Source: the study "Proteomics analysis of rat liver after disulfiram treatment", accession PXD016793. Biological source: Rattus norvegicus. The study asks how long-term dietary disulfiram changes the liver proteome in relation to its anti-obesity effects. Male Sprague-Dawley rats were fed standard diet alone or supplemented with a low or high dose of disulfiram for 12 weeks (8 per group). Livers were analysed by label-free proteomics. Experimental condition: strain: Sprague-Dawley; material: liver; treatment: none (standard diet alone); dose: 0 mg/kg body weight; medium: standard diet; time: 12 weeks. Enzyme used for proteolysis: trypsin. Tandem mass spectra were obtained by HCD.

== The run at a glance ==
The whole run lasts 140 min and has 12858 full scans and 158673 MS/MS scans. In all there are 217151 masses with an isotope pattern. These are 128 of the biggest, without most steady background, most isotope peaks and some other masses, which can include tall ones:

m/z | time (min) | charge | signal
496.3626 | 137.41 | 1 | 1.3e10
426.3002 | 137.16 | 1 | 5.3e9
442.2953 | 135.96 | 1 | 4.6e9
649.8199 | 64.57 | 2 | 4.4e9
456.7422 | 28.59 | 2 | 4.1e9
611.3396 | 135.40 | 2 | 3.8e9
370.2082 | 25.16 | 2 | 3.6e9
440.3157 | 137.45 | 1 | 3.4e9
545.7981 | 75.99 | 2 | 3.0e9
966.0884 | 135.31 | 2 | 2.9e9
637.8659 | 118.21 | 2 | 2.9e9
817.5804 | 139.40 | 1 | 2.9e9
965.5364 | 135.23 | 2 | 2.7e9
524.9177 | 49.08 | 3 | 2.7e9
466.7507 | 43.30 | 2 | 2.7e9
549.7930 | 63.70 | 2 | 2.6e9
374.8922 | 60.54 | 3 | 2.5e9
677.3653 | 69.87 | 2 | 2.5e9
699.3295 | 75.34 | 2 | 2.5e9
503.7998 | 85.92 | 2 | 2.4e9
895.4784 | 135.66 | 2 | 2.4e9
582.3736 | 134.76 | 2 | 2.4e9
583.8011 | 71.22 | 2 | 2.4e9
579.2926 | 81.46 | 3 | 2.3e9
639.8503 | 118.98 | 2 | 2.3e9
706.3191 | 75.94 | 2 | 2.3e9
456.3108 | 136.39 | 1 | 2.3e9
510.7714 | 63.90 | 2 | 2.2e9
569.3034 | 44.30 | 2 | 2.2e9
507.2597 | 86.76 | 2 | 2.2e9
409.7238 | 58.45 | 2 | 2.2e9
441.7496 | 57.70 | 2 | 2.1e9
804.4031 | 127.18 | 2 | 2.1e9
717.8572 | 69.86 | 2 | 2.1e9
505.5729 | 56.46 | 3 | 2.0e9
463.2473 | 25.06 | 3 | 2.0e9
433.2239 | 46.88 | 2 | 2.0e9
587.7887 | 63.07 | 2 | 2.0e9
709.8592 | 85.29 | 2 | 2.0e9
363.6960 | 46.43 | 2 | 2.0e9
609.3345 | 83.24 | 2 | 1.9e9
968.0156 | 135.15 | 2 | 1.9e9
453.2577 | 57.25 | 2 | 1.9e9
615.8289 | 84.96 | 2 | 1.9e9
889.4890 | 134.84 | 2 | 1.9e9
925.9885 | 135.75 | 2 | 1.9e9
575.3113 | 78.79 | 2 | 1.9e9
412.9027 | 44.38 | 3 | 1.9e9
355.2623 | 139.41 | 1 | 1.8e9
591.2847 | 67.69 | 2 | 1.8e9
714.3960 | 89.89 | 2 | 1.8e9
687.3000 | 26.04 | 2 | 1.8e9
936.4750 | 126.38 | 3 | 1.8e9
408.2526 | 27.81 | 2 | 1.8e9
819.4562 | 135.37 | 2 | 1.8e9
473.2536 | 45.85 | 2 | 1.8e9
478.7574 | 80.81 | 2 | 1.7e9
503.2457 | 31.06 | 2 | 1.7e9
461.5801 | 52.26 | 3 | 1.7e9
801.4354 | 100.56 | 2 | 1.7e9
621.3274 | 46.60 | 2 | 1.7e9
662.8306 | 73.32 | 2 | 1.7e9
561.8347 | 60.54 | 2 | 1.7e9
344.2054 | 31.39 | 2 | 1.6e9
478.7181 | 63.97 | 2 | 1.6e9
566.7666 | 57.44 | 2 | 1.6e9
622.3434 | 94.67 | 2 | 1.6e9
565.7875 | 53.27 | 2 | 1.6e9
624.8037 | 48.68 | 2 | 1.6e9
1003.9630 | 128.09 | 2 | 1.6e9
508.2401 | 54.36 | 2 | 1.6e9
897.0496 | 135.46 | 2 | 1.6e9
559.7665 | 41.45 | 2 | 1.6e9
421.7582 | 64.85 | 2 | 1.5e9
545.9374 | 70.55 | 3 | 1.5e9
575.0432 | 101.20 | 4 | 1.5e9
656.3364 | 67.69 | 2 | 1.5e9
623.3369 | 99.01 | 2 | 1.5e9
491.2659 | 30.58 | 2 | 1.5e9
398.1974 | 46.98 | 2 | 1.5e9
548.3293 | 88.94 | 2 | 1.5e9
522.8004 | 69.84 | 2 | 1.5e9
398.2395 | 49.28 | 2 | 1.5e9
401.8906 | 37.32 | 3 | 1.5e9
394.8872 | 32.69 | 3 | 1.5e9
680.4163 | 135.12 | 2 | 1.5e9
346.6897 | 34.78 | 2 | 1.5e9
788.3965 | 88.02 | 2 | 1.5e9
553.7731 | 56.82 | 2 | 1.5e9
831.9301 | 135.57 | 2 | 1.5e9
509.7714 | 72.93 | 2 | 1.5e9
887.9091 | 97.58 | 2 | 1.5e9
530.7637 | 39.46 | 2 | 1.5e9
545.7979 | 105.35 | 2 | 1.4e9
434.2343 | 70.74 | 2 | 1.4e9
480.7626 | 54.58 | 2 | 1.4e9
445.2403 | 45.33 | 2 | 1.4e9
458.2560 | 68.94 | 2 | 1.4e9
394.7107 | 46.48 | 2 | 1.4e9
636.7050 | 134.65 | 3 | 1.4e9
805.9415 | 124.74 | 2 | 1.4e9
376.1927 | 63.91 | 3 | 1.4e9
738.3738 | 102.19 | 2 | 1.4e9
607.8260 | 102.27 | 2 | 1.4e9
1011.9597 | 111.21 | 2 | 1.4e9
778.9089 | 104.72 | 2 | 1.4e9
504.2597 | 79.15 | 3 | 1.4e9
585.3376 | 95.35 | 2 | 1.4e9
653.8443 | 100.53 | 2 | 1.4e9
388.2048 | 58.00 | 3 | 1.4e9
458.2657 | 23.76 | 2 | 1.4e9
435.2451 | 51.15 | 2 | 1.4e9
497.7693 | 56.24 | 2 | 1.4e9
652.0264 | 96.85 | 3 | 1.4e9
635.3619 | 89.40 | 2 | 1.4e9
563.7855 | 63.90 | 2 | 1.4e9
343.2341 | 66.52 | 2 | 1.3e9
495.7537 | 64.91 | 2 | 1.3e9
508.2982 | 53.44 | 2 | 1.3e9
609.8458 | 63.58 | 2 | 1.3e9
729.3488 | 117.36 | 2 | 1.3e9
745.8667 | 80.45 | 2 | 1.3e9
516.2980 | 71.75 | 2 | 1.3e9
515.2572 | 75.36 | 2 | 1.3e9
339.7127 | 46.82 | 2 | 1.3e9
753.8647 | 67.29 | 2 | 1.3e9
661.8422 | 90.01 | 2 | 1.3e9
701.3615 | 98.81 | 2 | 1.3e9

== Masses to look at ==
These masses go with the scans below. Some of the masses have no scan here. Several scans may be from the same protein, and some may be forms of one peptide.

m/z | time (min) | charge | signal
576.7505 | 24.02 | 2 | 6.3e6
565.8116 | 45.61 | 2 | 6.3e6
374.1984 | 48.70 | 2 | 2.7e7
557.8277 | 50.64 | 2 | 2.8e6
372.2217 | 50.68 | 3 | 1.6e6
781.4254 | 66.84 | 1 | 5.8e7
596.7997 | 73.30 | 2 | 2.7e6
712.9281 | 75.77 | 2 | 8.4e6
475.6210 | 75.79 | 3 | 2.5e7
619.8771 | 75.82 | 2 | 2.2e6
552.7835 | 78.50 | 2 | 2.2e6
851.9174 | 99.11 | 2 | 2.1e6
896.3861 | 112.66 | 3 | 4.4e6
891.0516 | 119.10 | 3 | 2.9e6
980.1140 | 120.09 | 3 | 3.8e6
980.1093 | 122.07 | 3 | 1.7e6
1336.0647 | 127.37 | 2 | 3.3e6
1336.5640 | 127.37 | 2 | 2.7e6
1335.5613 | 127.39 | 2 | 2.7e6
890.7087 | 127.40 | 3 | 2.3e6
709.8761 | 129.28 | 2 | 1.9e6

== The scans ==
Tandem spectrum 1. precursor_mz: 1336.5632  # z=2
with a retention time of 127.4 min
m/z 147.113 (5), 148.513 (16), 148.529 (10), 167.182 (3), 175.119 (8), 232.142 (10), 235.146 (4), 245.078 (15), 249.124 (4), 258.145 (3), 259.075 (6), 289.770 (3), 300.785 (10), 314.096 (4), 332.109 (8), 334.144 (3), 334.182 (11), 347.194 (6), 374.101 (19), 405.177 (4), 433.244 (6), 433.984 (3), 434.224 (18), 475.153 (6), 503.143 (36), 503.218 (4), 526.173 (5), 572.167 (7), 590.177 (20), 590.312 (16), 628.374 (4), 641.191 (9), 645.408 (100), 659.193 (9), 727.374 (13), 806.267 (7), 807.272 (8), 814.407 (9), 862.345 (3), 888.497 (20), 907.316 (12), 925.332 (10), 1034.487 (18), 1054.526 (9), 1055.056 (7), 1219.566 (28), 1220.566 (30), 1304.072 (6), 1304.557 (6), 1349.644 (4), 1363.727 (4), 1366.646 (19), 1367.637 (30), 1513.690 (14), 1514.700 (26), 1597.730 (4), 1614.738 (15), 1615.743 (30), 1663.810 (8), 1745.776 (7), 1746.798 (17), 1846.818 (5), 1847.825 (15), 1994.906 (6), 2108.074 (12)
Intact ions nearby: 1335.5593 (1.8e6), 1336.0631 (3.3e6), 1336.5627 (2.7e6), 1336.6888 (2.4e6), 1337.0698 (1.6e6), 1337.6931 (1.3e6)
Peak annotations: 147.11 = y_1; 258.15 = y_2-18; 332.11 = int. DES; 334.14 = int. TMT; 347.19 = y_3; 434.22 = y_4; 590.31 = y_6; 727.37 = y_7; 814.41 = y_8; 1034.49 = y_10; 1220.57 = y_12; 1367.64 = y_13; 1514.70 = y_14; 1597.73 = y_15-18; 1615.74 = y_15; 1746.80 = y_16; 1847.83 = y_17; 1994.91 = y_18
First choice: QMDESSFTMTFFGQ(+0.98)GYSHGVSAEK
Match probability: 0.85
Competing matches: none found

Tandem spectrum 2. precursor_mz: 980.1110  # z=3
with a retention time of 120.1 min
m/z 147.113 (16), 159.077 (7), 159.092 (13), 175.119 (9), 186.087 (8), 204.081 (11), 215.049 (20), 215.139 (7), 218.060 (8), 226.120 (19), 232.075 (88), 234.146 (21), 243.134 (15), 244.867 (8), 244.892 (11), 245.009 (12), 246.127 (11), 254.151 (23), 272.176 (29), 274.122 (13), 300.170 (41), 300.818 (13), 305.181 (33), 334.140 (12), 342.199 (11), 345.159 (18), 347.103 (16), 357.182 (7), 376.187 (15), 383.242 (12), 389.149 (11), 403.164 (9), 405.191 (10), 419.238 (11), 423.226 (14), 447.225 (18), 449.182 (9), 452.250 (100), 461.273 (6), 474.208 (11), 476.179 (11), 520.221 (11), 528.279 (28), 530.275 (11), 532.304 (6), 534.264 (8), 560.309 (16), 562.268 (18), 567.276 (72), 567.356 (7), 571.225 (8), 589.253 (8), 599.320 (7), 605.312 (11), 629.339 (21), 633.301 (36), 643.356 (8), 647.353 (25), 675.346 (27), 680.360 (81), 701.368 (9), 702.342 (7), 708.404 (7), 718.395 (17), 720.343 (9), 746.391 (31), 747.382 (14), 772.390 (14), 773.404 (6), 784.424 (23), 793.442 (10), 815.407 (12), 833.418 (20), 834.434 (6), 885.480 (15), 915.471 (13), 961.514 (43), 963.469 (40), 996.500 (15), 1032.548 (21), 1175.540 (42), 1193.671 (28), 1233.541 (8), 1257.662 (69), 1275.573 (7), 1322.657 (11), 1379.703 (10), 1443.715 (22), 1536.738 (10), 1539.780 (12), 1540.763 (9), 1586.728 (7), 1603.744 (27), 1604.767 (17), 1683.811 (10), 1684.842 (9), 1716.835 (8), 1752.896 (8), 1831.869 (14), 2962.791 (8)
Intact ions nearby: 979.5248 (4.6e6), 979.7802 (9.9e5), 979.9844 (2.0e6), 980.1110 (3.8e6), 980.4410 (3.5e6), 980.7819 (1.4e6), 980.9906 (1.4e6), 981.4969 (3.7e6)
Peak annotations: 147.11 = y_1; 204.08 = a_2; 232.08 = b_2; 342.20 = int. IDI; 345.16 = b_3; 347.10 = int. C(+57.02)GE; 383.24 = y_3; 389.15 = int. C(+57.02)ID; 403.16 = int. C(+57.02)IE; 474.21 = b_4; 476.18 = int. SC(+57.02)ID; 530.28 = y_4; 571.23 = b_5-18; 629.34 = y_10^2+; 643.36 = y_5; 708.40 = y_6-64; 772.39 = y_6; 885.48 = y_7; 1032.55 = y_8; 1175.54 = y_20^2+; 1193.67 = y_10-64; 1257.66 = y_10; 1443.72 = y_12; 1586.73 = y_13-17; 1603.74 = y_13; 1716.84 = y_14; 1831.87 = y_15
First choice: AC(+57.02)IEN(+0.98)GTSC(+57.02)IDIC(+57.02)GEPQFLELM(+15.99)HVK
Match probability: 0.75
Competing matches: AC(+57.02)IENGTSC(+57.02)IDIC(+57.02)GEPQFLELM(+15.99)HVK at M+1 - 0.15

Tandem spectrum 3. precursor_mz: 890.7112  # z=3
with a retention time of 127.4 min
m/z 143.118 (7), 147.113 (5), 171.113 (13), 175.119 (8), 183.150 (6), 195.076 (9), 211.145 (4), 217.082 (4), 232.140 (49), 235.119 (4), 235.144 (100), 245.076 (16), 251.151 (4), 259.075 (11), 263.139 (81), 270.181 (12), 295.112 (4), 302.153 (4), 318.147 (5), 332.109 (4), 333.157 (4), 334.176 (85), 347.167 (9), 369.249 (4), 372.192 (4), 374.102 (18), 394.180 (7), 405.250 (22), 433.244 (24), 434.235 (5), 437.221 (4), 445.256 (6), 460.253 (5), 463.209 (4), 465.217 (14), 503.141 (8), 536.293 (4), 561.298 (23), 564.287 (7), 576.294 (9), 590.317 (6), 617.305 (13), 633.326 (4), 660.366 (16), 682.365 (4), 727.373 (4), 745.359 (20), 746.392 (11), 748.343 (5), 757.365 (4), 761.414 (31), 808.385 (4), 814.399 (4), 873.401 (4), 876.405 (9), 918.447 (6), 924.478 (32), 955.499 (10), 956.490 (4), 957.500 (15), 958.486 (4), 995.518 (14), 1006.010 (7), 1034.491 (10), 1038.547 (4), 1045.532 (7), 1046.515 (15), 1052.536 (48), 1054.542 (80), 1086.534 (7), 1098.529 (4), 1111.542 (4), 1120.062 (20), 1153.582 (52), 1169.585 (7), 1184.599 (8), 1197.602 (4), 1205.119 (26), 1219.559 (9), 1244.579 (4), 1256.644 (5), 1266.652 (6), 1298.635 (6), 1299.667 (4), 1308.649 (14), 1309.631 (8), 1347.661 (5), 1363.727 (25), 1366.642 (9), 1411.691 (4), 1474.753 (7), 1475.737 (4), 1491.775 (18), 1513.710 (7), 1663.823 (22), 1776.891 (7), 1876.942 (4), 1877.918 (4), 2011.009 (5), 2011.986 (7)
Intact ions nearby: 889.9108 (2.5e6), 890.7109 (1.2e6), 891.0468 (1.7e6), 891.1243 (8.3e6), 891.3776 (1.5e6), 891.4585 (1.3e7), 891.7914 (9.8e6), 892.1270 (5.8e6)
Against scan 1, this peptide measures about 2.00 Da lighter. The peaks in common include scan 1's y_1, y_6, y_7, y_8 and y_10.
Peak annotations: 147.11 = y_1; 195.08 = b_2-64; 259.08 = b_2; 374.10 = b_3; 503.14 = b_4; 590.32 = y_6; 727.37 = y_7; 748.34 = y_14-18^2+; 757.37 = y_14^2+; 814.40 = y_8; 873.40 = y_16^2+; 1034.49 = y_10; 1219.56 = y_12; 1366.64 = y_13; 1513.71 = y_14
First choice: (-17.03)-QM(+15.99)DESSFTMTFFGQGYSHGVSAEK
Match probability: 0.90
Competing matches: none found
Probable co-eluting peptide: YVAVMPPHIGDQPLTGAYTVTLDGR (3+), giving 175.12 = y_1; 232.14 = y_2; 263.14 = b_2; 334.18 = b_3; 347.17 = y_3; 433.24 = b_4; 460.25 = y_4; 561.30 = y_5; 564.29 = b_5; 660.37 = y_6; 761.41 = y_7; 924.48 = y_8; 995.52 = y_9; 1052.54 = y_10; 1153.58 = y_11; 1308.65 = b_12; 1363.73 = y_13; 1491.78 = y_14; 1663.82 = y_16; 2011.99 = b_19

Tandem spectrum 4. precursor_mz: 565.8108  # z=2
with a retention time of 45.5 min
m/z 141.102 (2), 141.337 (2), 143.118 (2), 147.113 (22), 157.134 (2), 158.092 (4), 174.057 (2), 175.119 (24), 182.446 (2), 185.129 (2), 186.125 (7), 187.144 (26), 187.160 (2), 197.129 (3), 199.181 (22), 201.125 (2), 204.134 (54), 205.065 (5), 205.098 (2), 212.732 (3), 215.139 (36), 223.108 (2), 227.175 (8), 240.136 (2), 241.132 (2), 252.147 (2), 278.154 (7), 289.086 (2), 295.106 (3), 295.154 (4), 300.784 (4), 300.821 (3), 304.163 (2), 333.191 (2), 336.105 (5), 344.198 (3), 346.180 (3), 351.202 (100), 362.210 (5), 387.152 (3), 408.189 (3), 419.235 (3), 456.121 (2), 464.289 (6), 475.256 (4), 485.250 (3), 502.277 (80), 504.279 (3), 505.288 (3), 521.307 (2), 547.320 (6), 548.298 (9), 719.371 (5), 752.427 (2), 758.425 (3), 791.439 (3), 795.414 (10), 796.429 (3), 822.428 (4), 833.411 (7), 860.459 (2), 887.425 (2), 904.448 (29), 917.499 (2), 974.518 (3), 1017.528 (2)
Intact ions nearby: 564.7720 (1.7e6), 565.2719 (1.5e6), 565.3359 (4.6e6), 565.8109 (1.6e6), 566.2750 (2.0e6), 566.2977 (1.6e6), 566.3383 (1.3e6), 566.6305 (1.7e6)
Peak annotations: 158.09 = y_1-17; 175.12 = y_1; 199.18 = a_2; 227.18 = b_2; 304.16 = y_2; 504.28 = y_4; 719.37 = y_6; 833.41 = y_7; 887.43 = y_8-17; 904.45 = y_8; 1017.53 = y_9
First choice: LIANNTTVER
Match probability: 0.99
Competing matches: none found

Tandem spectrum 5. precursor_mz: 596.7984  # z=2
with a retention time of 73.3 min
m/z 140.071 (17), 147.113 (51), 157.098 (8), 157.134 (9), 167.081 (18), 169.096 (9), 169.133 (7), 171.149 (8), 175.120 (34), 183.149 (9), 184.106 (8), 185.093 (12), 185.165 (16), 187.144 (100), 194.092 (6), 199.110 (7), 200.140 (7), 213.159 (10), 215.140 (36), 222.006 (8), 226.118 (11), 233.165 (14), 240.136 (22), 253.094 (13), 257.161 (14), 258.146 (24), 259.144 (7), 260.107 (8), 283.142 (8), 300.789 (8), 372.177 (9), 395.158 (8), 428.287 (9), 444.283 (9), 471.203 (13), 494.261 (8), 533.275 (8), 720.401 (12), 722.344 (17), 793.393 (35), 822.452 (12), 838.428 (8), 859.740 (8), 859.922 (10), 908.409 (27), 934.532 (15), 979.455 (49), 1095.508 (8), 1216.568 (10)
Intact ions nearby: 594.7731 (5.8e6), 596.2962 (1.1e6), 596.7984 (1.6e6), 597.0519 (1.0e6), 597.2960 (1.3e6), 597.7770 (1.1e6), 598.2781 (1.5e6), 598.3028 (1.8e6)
Peak annotations: none
First choice: unknown

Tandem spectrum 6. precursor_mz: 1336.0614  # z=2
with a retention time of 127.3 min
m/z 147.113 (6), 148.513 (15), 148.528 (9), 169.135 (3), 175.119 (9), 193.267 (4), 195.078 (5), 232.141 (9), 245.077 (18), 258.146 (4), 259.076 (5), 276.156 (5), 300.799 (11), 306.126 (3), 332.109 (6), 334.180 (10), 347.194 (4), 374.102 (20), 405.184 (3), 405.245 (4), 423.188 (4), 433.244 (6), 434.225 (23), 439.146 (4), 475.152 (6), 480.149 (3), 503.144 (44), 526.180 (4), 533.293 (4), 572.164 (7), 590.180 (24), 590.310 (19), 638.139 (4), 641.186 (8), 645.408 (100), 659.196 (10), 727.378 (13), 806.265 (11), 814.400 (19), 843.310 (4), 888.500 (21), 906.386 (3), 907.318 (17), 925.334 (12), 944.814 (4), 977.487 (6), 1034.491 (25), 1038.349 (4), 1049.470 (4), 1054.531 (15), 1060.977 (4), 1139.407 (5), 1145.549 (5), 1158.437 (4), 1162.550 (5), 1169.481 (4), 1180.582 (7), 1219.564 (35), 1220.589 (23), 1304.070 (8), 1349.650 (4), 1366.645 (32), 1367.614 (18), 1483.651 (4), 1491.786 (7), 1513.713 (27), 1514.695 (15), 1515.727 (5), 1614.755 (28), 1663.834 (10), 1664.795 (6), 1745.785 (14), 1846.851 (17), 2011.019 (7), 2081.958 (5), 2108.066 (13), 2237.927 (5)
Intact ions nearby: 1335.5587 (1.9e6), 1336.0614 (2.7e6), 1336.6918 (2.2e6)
Compared with scan 1, the neutral mass is about 1.00 Da lighter. The peaks in common include that scan's y_1, y_3, y_4, y_6, y_7, y_8 and y_10. Moved by the same mass: that scan's y_12 to 1219.56, y_13 to 1366.65, y_14 to 1513.71, y_15 to 1614.76, y_16 to 1745.79.
Peak annotations: 147.11 = y_1; 258.15 = y_2-18; 276.16 = y_2; 332.11 = int. DES; 347.19 = y_3; 423.19 = int. SSFT; 434.23 = y_4; 533.29 = y_5; 590.31 = y_6; 727.38 = y_7; 814.40 = y_8; 977.49 = y_9; 1034.49 = y_10; 1158.44 = b_10; 1162.55 = y_11; 1219.56 = y_12; 1366.65 = y_13; 1513.71 = y_14; 1614.76 = y_15; 1745.79 = y_16; 1846.85 = y_17; 2237.93 = b_20
First choice: QMDESSFTMTFFGQGYSHGVSAEK
Match probability: 0.90
Competing matches: none found

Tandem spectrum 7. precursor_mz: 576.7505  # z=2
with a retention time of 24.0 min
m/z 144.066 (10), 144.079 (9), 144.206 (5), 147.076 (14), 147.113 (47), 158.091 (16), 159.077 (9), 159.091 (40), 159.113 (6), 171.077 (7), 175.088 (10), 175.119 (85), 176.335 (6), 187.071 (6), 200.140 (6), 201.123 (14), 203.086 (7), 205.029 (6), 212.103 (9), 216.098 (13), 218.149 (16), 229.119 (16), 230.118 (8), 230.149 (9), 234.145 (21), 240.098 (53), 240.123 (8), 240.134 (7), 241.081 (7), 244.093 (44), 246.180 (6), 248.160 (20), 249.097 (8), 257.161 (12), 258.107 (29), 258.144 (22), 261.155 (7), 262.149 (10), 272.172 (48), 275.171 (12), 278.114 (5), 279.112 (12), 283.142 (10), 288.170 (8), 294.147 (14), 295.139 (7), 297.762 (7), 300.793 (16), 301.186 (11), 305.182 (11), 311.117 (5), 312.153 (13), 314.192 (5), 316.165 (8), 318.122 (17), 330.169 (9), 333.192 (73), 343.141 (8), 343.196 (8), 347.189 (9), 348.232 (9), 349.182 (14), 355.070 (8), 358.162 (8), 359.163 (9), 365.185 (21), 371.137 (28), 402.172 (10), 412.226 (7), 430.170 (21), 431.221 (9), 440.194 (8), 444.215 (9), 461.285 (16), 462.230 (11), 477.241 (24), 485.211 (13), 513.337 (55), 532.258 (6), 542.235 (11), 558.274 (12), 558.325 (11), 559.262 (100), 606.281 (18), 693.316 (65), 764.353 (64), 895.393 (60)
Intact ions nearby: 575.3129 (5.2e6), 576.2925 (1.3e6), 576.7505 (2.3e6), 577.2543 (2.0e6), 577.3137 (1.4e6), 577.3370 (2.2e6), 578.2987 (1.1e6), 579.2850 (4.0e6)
Peak annotations: 158.09 = y_1-17; 175.12 = y_1; 240.10 = b_2-18; 241.08 = b_2-17; 258.11 = b_2; 262.15 = y_2; 349.18 = y_3; 371.14 = b_3-18; 477.24 = y_4; 606.28 = y_5; 693.32 = y_6; 764.35 = y_7; 895.39 = y_8
First choice: EQMASEQSSR
Match probability: 0.99
Competing matches: none found

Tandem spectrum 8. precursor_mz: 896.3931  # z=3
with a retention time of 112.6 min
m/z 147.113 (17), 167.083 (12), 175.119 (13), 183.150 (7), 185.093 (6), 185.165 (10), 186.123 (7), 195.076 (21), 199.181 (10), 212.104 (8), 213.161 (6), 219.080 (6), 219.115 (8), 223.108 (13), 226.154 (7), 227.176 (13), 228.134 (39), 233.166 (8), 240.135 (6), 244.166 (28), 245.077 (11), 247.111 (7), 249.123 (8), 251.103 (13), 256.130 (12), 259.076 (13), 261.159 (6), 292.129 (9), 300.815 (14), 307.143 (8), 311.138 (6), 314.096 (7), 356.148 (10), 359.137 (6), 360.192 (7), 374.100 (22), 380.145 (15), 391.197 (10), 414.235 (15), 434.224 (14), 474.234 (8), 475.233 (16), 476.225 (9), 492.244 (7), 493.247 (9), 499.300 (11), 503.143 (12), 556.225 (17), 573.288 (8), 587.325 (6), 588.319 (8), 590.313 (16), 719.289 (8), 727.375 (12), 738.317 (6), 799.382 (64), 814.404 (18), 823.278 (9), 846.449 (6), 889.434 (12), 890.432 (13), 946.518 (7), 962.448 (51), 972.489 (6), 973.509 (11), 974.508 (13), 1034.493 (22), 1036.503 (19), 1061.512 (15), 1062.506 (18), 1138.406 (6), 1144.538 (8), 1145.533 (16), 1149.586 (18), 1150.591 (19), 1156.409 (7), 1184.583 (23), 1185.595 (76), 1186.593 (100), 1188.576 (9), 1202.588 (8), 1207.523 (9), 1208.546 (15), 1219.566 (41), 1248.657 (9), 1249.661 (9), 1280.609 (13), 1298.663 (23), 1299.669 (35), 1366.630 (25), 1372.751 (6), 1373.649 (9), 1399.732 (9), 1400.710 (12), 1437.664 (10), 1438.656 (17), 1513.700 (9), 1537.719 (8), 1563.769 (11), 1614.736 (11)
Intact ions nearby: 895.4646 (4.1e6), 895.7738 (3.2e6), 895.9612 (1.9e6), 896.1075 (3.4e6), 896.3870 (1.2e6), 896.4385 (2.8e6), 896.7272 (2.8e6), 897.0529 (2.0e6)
Against scan 6, the neutral mass is about 16.05 Da heavier. Shared peaks include that scan's y_6, y_7, y_8, y_10, y_12, y_13, y_14 and y_15.
Peak annotations: 147.11 = y_1; 212.10 = b_2-64; 259.08 = b_2-17; 374.10 = b_3-17; 434.22 = y_4; 503.14 = b_4-17; 573.29 = y_6-17; 590.31 = y_6; 727.38 = y_7; 814.40 = y_8; 823.28 = b_7-18; 1034.49 = y_10; 1144.54 = y_11-18; 1145.53 = y_11-17; 1156.41 = b_10-18; 1219.57 = y_12; 1366.63 = y_13; 1513.70 = y_14; 1614.74 = y_15
First choice: QM(+15.99)DESSFTMTFFGQGYSHGVSAEK
Match probability: 0.90
Competing matches: none found
Probable co-eluting peptide: LGKDPNTYFIVGTAM(+15.99)VYPEEAEPK (3+), giving 244.17 = y_2; 414.24 = b_4; 799.38 = y_7; 889.43 = b_8; 962.45 = y_8; 1036.50 = b_9; 1061.51 = y_9; 1149.59 = b_10; 1208.55 = y_10; 1248.66 = b_11; 1437.66 = y_13

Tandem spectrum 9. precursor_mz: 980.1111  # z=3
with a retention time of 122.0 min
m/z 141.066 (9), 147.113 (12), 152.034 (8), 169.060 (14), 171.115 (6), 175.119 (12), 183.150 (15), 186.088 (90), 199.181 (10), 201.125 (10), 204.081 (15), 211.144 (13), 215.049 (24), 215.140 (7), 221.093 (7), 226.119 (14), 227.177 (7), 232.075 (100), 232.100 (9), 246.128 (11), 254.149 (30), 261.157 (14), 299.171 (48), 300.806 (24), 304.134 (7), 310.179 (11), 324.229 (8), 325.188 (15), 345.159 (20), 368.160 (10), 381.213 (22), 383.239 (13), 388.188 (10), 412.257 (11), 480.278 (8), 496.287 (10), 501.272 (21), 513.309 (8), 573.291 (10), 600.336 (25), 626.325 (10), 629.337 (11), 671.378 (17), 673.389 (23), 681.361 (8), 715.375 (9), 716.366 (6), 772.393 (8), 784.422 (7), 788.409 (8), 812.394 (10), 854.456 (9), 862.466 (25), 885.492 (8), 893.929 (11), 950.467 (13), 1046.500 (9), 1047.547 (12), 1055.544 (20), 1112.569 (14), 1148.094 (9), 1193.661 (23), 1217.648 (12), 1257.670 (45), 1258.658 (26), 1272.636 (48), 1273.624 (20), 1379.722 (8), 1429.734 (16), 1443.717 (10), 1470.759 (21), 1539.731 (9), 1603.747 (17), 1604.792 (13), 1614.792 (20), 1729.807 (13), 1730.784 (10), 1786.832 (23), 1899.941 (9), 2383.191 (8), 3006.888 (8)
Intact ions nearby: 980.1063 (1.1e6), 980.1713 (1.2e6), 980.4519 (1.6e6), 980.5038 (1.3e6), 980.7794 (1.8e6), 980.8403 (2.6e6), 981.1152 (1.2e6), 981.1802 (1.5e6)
Peak annotations: 147.11 = y_1; 204.08 = a_2; 232.08 = b_2; 345.16 = b_3; 383.24 = y_3; 626.33 = y_5-17; 629.34 = y_10^2+; 772.39 = y_6; 885.49 = y_7; 1193.66 = y_10-64; 1257.67 = y_10; 1443.72 = y_12; 1603.75 = y_13
First choice: AC(+57.02)IEN(+0.98)GTSC(+57.02)IDIC(+57.02)GEPQFLELM(+15.99)HVK
Match probability: 0.70
Competing matches: AC(+57.02)IENGTSC(+57.02)IDIC(+57.02)GEPQFLELM(+15.99)HVK at M+1 - 0.15

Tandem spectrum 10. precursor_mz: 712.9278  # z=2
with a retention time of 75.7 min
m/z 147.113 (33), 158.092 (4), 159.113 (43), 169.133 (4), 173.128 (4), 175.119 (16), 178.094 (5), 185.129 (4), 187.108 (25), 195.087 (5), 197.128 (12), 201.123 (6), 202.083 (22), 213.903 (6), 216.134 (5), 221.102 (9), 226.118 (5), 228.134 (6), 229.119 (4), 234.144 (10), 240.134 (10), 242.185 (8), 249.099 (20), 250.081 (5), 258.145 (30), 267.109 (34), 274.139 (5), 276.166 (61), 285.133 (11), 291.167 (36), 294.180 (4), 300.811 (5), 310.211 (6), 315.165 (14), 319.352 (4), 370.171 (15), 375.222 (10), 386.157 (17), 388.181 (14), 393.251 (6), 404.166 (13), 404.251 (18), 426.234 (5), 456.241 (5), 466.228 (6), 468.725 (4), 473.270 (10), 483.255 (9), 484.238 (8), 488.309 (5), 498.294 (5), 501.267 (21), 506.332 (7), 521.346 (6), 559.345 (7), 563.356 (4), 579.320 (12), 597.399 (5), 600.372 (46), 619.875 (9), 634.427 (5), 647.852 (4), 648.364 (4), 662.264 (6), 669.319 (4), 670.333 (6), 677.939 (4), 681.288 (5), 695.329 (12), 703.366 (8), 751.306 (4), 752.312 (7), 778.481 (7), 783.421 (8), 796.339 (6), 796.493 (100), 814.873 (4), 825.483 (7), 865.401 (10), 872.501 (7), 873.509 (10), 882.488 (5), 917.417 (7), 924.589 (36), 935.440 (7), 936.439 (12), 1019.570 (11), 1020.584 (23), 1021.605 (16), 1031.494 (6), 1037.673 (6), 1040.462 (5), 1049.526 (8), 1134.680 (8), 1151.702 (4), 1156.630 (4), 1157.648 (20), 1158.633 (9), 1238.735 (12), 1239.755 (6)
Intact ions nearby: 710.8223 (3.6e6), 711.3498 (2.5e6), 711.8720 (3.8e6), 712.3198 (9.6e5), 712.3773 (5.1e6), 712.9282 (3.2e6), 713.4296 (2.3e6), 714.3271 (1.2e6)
Peak annotations: 147.11 = y_1; 159.11 = a_2; 169.13 = int. PV-28; 187.11 = b_2; 197.13 = int. PV; 202.08 = int. SN; 216.13 = y_2-18; 228.13 = int. NL; 234.14 = y_2; 240.13 = int. IGS-18; 242.19 = int. LK; 258.15 = int. IGS; 274.14 = b_3; 291.17 = y_3; 294.18 = int. PVP; 310.21 = int. PVI; 315.17 = int. SNL; 370.17 = b_4-18; 388.18 = b_4; 393.25 = int. PVPV; 404.25 = y_4; 473.27 = a_5; 483.26 = b_5-18; 484.24 = b_5-17; 501.27 = b_5; 506.33 = int. PVPVI; 563.36 = int. PVPVIG; 600.37 = y_6; 619.88 = y_12^2+; 778.48 = y_8-18; 796.49 = y_8; 825.48 = b_8; 924.59 = y_9; 1021.61 = b_10; 1037.67 = y_10; 1134.68 = b_11
First choice: SVSNLKPVPVIGSK
Match probability: 0.99
Competing matches: none found
Probable co-eluting peptide: EHHFEAIALVEK (2+), giving 267.11 = b_2; 375.22 = y_3; 404.17 = b_3; 488.31 = y_4; 559.35 = y_5; 935.44 = b_8; 1019.57 = y_9; 1156.63 = y_10

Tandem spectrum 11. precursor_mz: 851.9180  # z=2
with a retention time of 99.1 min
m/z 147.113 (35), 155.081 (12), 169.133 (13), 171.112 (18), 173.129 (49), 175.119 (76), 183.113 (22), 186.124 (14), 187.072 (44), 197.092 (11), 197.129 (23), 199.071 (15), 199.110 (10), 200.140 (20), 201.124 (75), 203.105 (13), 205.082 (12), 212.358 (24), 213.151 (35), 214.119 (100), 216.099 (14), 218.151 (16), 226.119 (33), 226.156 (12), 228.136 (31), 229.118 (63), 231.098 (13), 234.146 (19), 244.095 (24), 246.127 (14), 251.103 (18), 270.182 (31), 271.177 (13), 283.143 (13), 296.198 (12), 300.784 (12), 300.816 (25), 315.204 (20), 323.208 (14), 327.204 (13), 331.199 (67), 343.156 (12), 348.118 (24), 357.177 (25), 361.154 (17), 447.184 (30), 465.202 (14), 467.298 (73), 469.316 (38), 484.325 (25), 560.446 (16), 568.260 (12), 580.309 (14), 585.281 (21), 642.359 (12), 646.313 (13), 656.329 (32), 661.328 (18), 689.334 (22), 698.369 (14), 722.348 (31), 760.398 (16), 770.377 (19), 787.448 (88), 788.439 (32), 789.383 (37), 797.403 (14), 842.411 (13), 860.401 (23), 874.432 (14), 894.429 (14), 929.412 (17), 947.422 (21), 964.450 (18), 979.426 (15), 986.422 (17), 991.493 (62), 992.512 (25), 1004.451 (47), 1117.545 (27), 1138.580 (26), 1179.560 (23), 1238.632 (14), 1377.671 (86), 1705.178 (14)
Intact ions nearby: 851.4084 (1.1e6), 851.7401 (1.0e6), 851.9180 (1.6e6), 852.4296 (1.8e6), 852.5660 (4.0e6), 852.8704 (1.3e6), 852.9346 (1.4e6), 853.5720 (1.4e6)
Peak annotations: 187.07 = y_2-18; 201.12 = a_2; 205.08 = y_2; 229.12 = b_2; 568.26 = b_5-17; 585.28 = b_5; 698.37 = b_6; 842.41 = b_8; 860.40 = y_8; 929.41 = y_9-18; 947.42 = y_9; 1004.45 = y_10; 1117.55 = y_11
First choice: DLLNELGSPKEEATEG at M+1
Match probability: 0.85
Competing matches: none found

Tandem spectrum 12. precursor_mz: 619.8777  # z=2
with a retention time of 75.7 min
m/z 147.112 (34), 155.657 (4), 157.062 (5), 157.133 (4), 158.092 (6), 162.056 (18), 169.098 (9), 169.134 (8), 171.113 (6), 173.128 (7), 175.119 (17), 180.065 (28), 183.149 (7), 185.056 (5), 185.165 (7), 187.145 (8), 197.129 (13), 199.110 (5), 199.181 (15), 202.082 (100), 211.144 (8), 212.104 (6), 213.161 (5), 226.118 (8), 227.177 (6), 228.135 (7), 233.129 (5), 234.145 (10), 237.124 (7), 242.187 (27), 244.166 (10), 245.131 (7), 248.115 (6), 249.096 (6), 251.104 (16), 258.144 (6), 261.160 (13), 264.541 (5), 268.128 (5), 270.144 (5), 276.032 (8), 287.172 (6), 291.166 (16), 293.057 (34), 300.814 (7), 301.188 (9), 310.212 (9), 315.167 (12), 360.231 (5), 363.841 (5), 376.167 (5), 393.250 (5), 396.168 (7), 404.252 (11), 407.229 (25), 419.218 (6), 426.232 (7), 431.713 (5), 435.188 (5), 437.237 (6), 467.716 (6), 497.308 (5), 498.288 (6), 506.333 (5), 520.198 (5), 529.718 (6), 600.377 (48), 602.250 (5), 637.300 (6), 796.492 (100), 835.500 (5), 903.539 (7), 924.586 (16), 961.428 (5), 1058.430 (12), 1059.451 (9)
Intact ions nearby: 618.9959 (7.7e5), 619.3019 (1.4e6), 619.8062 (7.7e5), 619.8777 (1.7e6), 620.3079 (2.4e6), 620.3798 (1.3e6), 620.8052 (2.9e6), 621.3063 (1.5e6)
Against scan 10, this peptide measures about 186.10 Da lighter. Shared peaks include that scan's y_1, y_2, y_3, y_4, y_6, y_8 and y_9. Shifted by that mass: scan 10's b_4 to 202.08 (b_2 here), b_5 to 315.17 (b_3 here), b_10 to 835.50 (b_8 here).
Peak annotations: 147.11 = y_1; 169.13 = int. PV-28; 171.11 = int. IG; 185.06 = b_2-17; 185.17 = int. VI-28; 197.13 = int. PV; 202.08 = b_2; 213.16 = int. VI; 228.14 = int. NL; 234.15 = y_2; 242.19 = int. LK; 258.14 = int. IGS; 287.17 = a_3; 291.17 = y_3; 310.21 = int. PVI; 315.17 = b_3; 393.25 = int. PVPV; 404.25 = y_4; 426.23 = b_4-17; 506.33 = int. PVPVI; 600.38 = y_6; 796.49 = y_8; 835.50 = b_8; 924.59 = y_9
First choice: SNLKPVPVIGSK
Match probability: 0.99
Competing matches: none found

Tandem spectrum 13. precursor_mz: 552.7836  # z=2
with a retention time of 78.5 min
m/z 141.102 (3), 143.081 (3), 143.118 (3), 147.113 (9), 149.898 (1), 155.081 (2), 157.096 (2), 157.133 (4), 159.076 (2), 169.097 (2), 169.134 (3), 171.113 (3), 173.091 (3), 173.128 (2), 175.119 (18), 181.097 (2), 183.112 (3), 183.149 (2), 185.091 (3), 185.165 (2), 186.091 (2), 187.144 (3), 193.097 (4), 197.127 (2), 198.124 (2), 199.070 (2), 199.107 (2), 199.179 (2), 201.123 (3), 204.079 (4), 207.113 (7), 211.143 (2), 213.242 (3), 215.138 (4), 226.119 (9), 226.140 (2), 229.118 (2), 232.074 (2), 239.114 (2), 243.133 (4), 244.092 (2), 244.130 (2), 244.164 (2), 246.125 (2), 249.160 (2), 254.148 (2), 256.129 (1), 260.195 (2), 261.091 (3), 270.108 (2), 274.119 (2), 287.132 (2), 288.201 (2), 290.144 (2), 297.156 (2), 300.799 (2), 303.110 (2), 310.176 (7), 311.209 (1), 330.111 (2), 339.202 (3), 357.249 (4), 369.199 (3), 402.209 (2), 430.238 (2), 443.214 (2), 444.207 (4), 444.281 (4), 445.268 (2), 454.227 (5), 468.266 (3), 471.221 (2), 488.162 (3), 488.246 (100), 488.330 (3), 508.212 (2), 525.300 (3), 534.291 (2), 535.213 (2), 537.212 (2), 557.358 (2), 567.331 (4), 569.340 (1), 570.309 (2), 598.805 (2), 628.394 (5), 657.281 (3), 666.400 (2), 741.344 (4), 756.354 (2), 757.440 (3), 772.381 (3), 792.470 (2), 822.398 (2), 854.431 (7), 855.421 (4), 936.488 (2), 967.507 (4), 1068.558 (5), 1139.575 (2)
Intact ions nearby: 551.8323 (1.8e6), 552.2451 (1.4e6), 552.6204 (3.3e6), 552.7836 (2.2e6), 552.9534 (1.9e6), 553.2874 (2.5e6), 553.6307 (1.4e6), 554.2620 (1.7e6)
Peak annotations: 147.11 = y_1; 199.07 = b_2-18; 260.20 = y_2; 330.11 = b_3-18; 357.25 = y_3; 444.28 = y_4; 557.36 = y_5; 628.39 = y_6; 757.44 = y_7
First choice: ESMEAISPLK
Match probability: 0.90
Competing matches: none found

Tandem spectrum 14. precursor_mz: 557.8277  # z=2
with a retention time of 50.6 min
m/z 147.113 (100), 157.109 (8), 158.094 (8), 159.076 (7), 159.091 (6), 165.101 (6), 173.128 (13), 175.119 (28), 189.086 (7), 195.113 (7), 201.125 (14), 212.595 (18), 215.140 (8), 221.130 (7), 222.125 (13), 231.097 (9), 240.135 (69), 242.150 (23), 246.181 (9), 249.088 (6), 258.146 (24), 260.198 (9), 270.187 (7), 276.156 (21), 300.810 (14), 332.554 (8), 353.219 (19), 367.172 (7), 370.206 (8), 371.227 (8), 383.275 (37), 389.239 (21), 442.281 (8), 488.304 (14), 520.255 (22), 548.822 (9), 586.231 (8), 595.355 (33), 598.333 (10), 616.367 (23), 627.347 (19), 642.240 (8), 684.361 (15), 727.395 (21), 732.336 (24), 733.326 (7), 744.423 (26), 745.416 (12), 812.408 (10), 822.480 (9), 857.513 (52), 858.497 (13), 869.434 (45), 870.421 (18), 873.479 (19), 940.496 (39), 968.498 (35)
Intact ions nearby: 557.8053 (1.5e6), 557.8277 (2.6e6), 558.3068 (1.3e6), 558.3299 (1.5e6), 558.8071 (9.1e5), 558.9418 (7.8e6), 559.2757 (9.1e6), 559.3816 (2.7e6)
Peak annotations: 147.11 = y_1; 240.14 = b_2-18; 242.15 = int. LQ; 258.15 = b_2; 276.16 = y_2; 353.22 = b_3-18; 370.21 = int. LQQ; 371.23 = b_3; 389.24 = y_3; 488.30 = y_4; 548.82 = parent-18^2+; 616.37 = y_5; 627.35 = b_5; 727.40 = y_6-17; 744.42 = y_6; 822.48 = b_7-17; 857.51 = y_7
First choice: EKLQQVLEK
Match probability: 0.99
Competing matches: none found

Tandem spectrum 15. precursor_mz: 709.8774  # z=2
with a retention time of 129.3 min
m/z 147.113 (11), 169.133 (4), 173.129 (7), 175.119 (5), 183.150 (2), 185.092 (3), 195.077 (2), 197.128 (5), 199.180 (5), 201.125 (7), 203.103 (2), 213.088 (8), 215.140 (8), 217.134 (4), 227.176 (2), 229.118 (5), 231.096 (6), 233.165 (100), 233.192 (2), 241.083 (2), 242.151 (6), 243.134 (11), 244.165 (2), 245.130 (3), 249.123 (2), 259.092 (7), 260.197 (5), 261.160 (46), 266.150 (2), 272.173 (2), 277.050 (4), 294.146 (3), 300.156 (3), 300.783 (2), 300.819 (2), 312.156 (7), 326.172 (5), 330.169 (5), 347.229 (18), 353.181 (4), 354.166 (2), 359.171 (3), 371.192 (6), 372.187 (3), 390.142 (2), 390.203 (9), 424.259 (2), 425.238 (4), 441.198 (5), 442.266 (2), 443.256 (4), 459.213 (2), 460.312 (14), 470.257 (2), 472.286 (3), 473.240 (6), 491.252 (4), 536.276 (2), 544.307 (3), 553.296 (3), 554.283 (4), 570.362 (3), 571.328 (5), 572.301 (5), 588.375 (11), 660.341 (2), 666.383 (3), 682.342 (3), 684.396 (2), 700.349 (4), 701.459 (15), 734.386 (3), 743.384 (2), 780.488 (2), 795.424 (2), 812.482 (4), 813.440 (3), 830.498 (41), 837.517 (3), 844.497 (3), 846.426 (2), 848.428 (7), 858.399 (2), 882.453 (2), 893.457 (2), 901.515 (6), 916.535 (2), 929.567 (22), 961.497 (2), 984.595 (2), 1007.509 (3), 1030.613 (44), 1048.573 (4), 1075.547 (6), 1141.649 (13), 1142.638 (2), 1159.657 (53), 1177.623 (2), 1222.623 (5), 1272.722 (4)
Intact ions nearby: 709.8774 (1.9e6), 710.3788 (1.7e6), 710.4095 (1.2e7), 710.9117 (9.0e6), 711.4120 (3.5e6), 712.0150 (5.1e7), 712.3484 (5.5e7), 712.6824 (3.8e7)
Peak annotations: 169.13 = a_2; 175.12 = y_1; 197.13 = b_2; 272.17 = y_2; 472.29 = y_4; 571.33 = b_5; 660.34 = y_11^2+; 734.39 = y_6; 848.43 = y_7; 1075.55 = y_9; 1222.62 = y_10
First choice: VPFNINFDSLPR
Match probability: 0.90
Competing matches: none found

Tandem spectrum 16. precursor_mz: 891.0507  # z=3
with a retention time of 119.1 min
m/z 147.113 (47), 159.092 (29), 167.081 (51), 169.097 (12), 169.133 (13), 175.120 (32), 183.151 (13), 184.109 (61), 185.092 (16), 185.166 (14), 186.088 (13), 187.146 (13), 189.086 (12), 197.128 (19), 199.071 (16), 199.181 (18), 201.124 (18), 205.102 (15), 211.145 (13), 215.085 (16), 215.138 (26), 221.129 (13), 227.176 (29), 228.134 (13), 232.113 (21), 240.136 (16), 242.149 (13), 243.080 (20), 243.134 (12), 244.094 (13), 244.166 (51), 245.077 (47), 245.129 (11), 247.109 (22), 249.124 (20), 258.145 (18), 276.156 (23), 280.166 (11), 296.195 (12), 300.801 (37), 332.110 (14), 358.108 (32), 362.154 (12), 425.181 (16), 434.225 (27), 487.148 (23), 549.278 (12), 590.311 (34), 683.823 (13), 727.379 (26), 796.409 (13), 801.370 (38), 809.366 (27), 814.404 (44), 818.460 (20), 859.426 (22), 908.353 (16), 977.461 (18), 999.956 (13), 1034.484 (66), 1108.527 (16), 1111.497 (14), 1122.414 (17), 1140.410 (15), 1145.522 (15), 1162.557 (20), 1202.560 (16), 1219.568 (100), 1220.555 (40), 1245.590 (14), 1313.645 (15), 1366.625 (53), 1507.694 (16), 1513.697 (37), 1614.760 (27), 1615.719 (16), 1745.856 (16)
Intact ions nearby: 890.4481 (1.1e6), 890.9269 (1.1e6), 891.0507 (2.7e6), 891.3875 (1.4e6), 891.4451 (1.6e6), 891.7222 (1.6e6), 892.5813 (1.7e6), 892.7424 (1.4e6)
The same neutral mass as scan 6, in a different charge state, but 8 min earlier. Shared peaks include scan 6's y_7, y_8, y_10, y_11, y_12, y_13, y_14 and y_15.
Peak annotations: 147.11 = y_1; 232.11 = a_2; 243.08 = b_2-17; 258.15 = y_2-18; 276.16 = y_2; 332.11 = int. DES; 358.11 = b_3-17; 434.23 = y_4; 487.15 = b_4-17; 590.31 = y_6; 683.82 = y_13^2+; 727.38 = y_7; 796.41 = y_8-18; 814.40 = y_8; 908.35 = b_8-18; 977.46 = y_9; 1034.48 = y_10; 1145.52 = y_11-17; 1162.56 = y_11; 1202.56 = y_12-17; 1219.57 = y_12; 1366.63 = y_13; 1513.70 = y_14; 1614.76 = y_15
First choice: QMDESSFTMTFFGQGYSHGVSAEK
Match probability: 0.99
Competing matches: none found

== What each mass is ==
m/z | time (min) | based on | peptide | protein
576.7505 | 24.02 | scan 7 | EQMASEQSSR | Sccpdh
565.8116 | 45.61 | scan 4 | LIANNTTVER | Actl6a
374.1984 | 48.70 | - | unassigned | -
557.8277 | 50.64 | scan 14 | EKLQQVLEK | Sccpdh
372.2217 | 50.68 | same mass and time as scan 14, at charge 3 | EKLQQVLEK | Sccpdh
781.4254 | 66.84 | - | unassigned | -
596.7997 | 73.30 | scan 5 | unassigned | -
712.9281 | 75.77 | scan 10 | SVSNLKPVPVIGSK | Sccpdh
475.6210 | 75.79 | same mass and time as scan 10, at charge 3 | SVSNLKPVPVIGSK | Sccpdh
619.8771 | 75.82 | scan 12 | SNLKPVPVIGSK | Sccpdh
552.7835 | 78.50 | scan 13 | ESMEAISPLK | Actl6a
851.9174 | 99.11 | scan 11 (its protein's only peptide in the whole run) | DLLNELGSPKEEATEG at M+1 | Wdr11 (rests on one peptide)
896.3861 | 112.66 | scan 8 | QM(+15.99)DESSFTMTFFGQGYSHGVSAEK | Sccpdh
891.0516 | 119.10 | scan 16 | QMDESSFTMTFFGQGYSHGVSAEK | Sccpdh
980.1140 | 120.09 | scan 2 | AC(+57.02)IEN(+0.98)GTSC(+57.02)IDIC(+57.02)GEPQFLELM(+15.99)HVK (uncertain) | Sccpdh
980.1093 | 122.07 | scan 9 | AC(+57.02)IEN(+0.98)GTSC(+57.02)IDIC(+57.02)GEPQFLELM(+15.99)HVK (uncertain) | Sccpdh
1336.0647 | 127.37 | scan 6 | QMDESSFTMTFFGQGYSHGVSAEK | Sccpdh
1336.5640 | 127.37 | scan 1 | QMDESSFTMTFFGQ(+0.98)GYSHGVSAEK | Sccpdh
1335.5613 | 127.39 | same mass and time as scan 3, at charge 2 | (-17.03)-QM(+15.99)DESSFTMTFFGQGYSHGVSAEK | Sccpdh
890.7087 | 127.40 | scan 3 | (-17.03)-QM(+15.99)DESSFTMTFFGQGYSHGVSAEK | Sccpdh
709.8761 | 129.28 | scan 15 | VPFNINFDSLPR | Rnf213

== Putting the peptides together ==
- Scans 1, 2, 3, 6, 7, 8, 9, 10, 12, 14 and 16: 6 peptides of Saccharopine dehydrogenase-like oxidoreductase (Sccpdh, Q6AY30). These scans cover residues 30-39, 50-58, 112-136, 215-228 and 330-353 of its 429 residues.
- Scans 4 and 13: 2 peptides of Actin-like protein 6A (Actl6a, Q4KM87). These scans cover residues 80-89 and 380-389 of its 429 residues.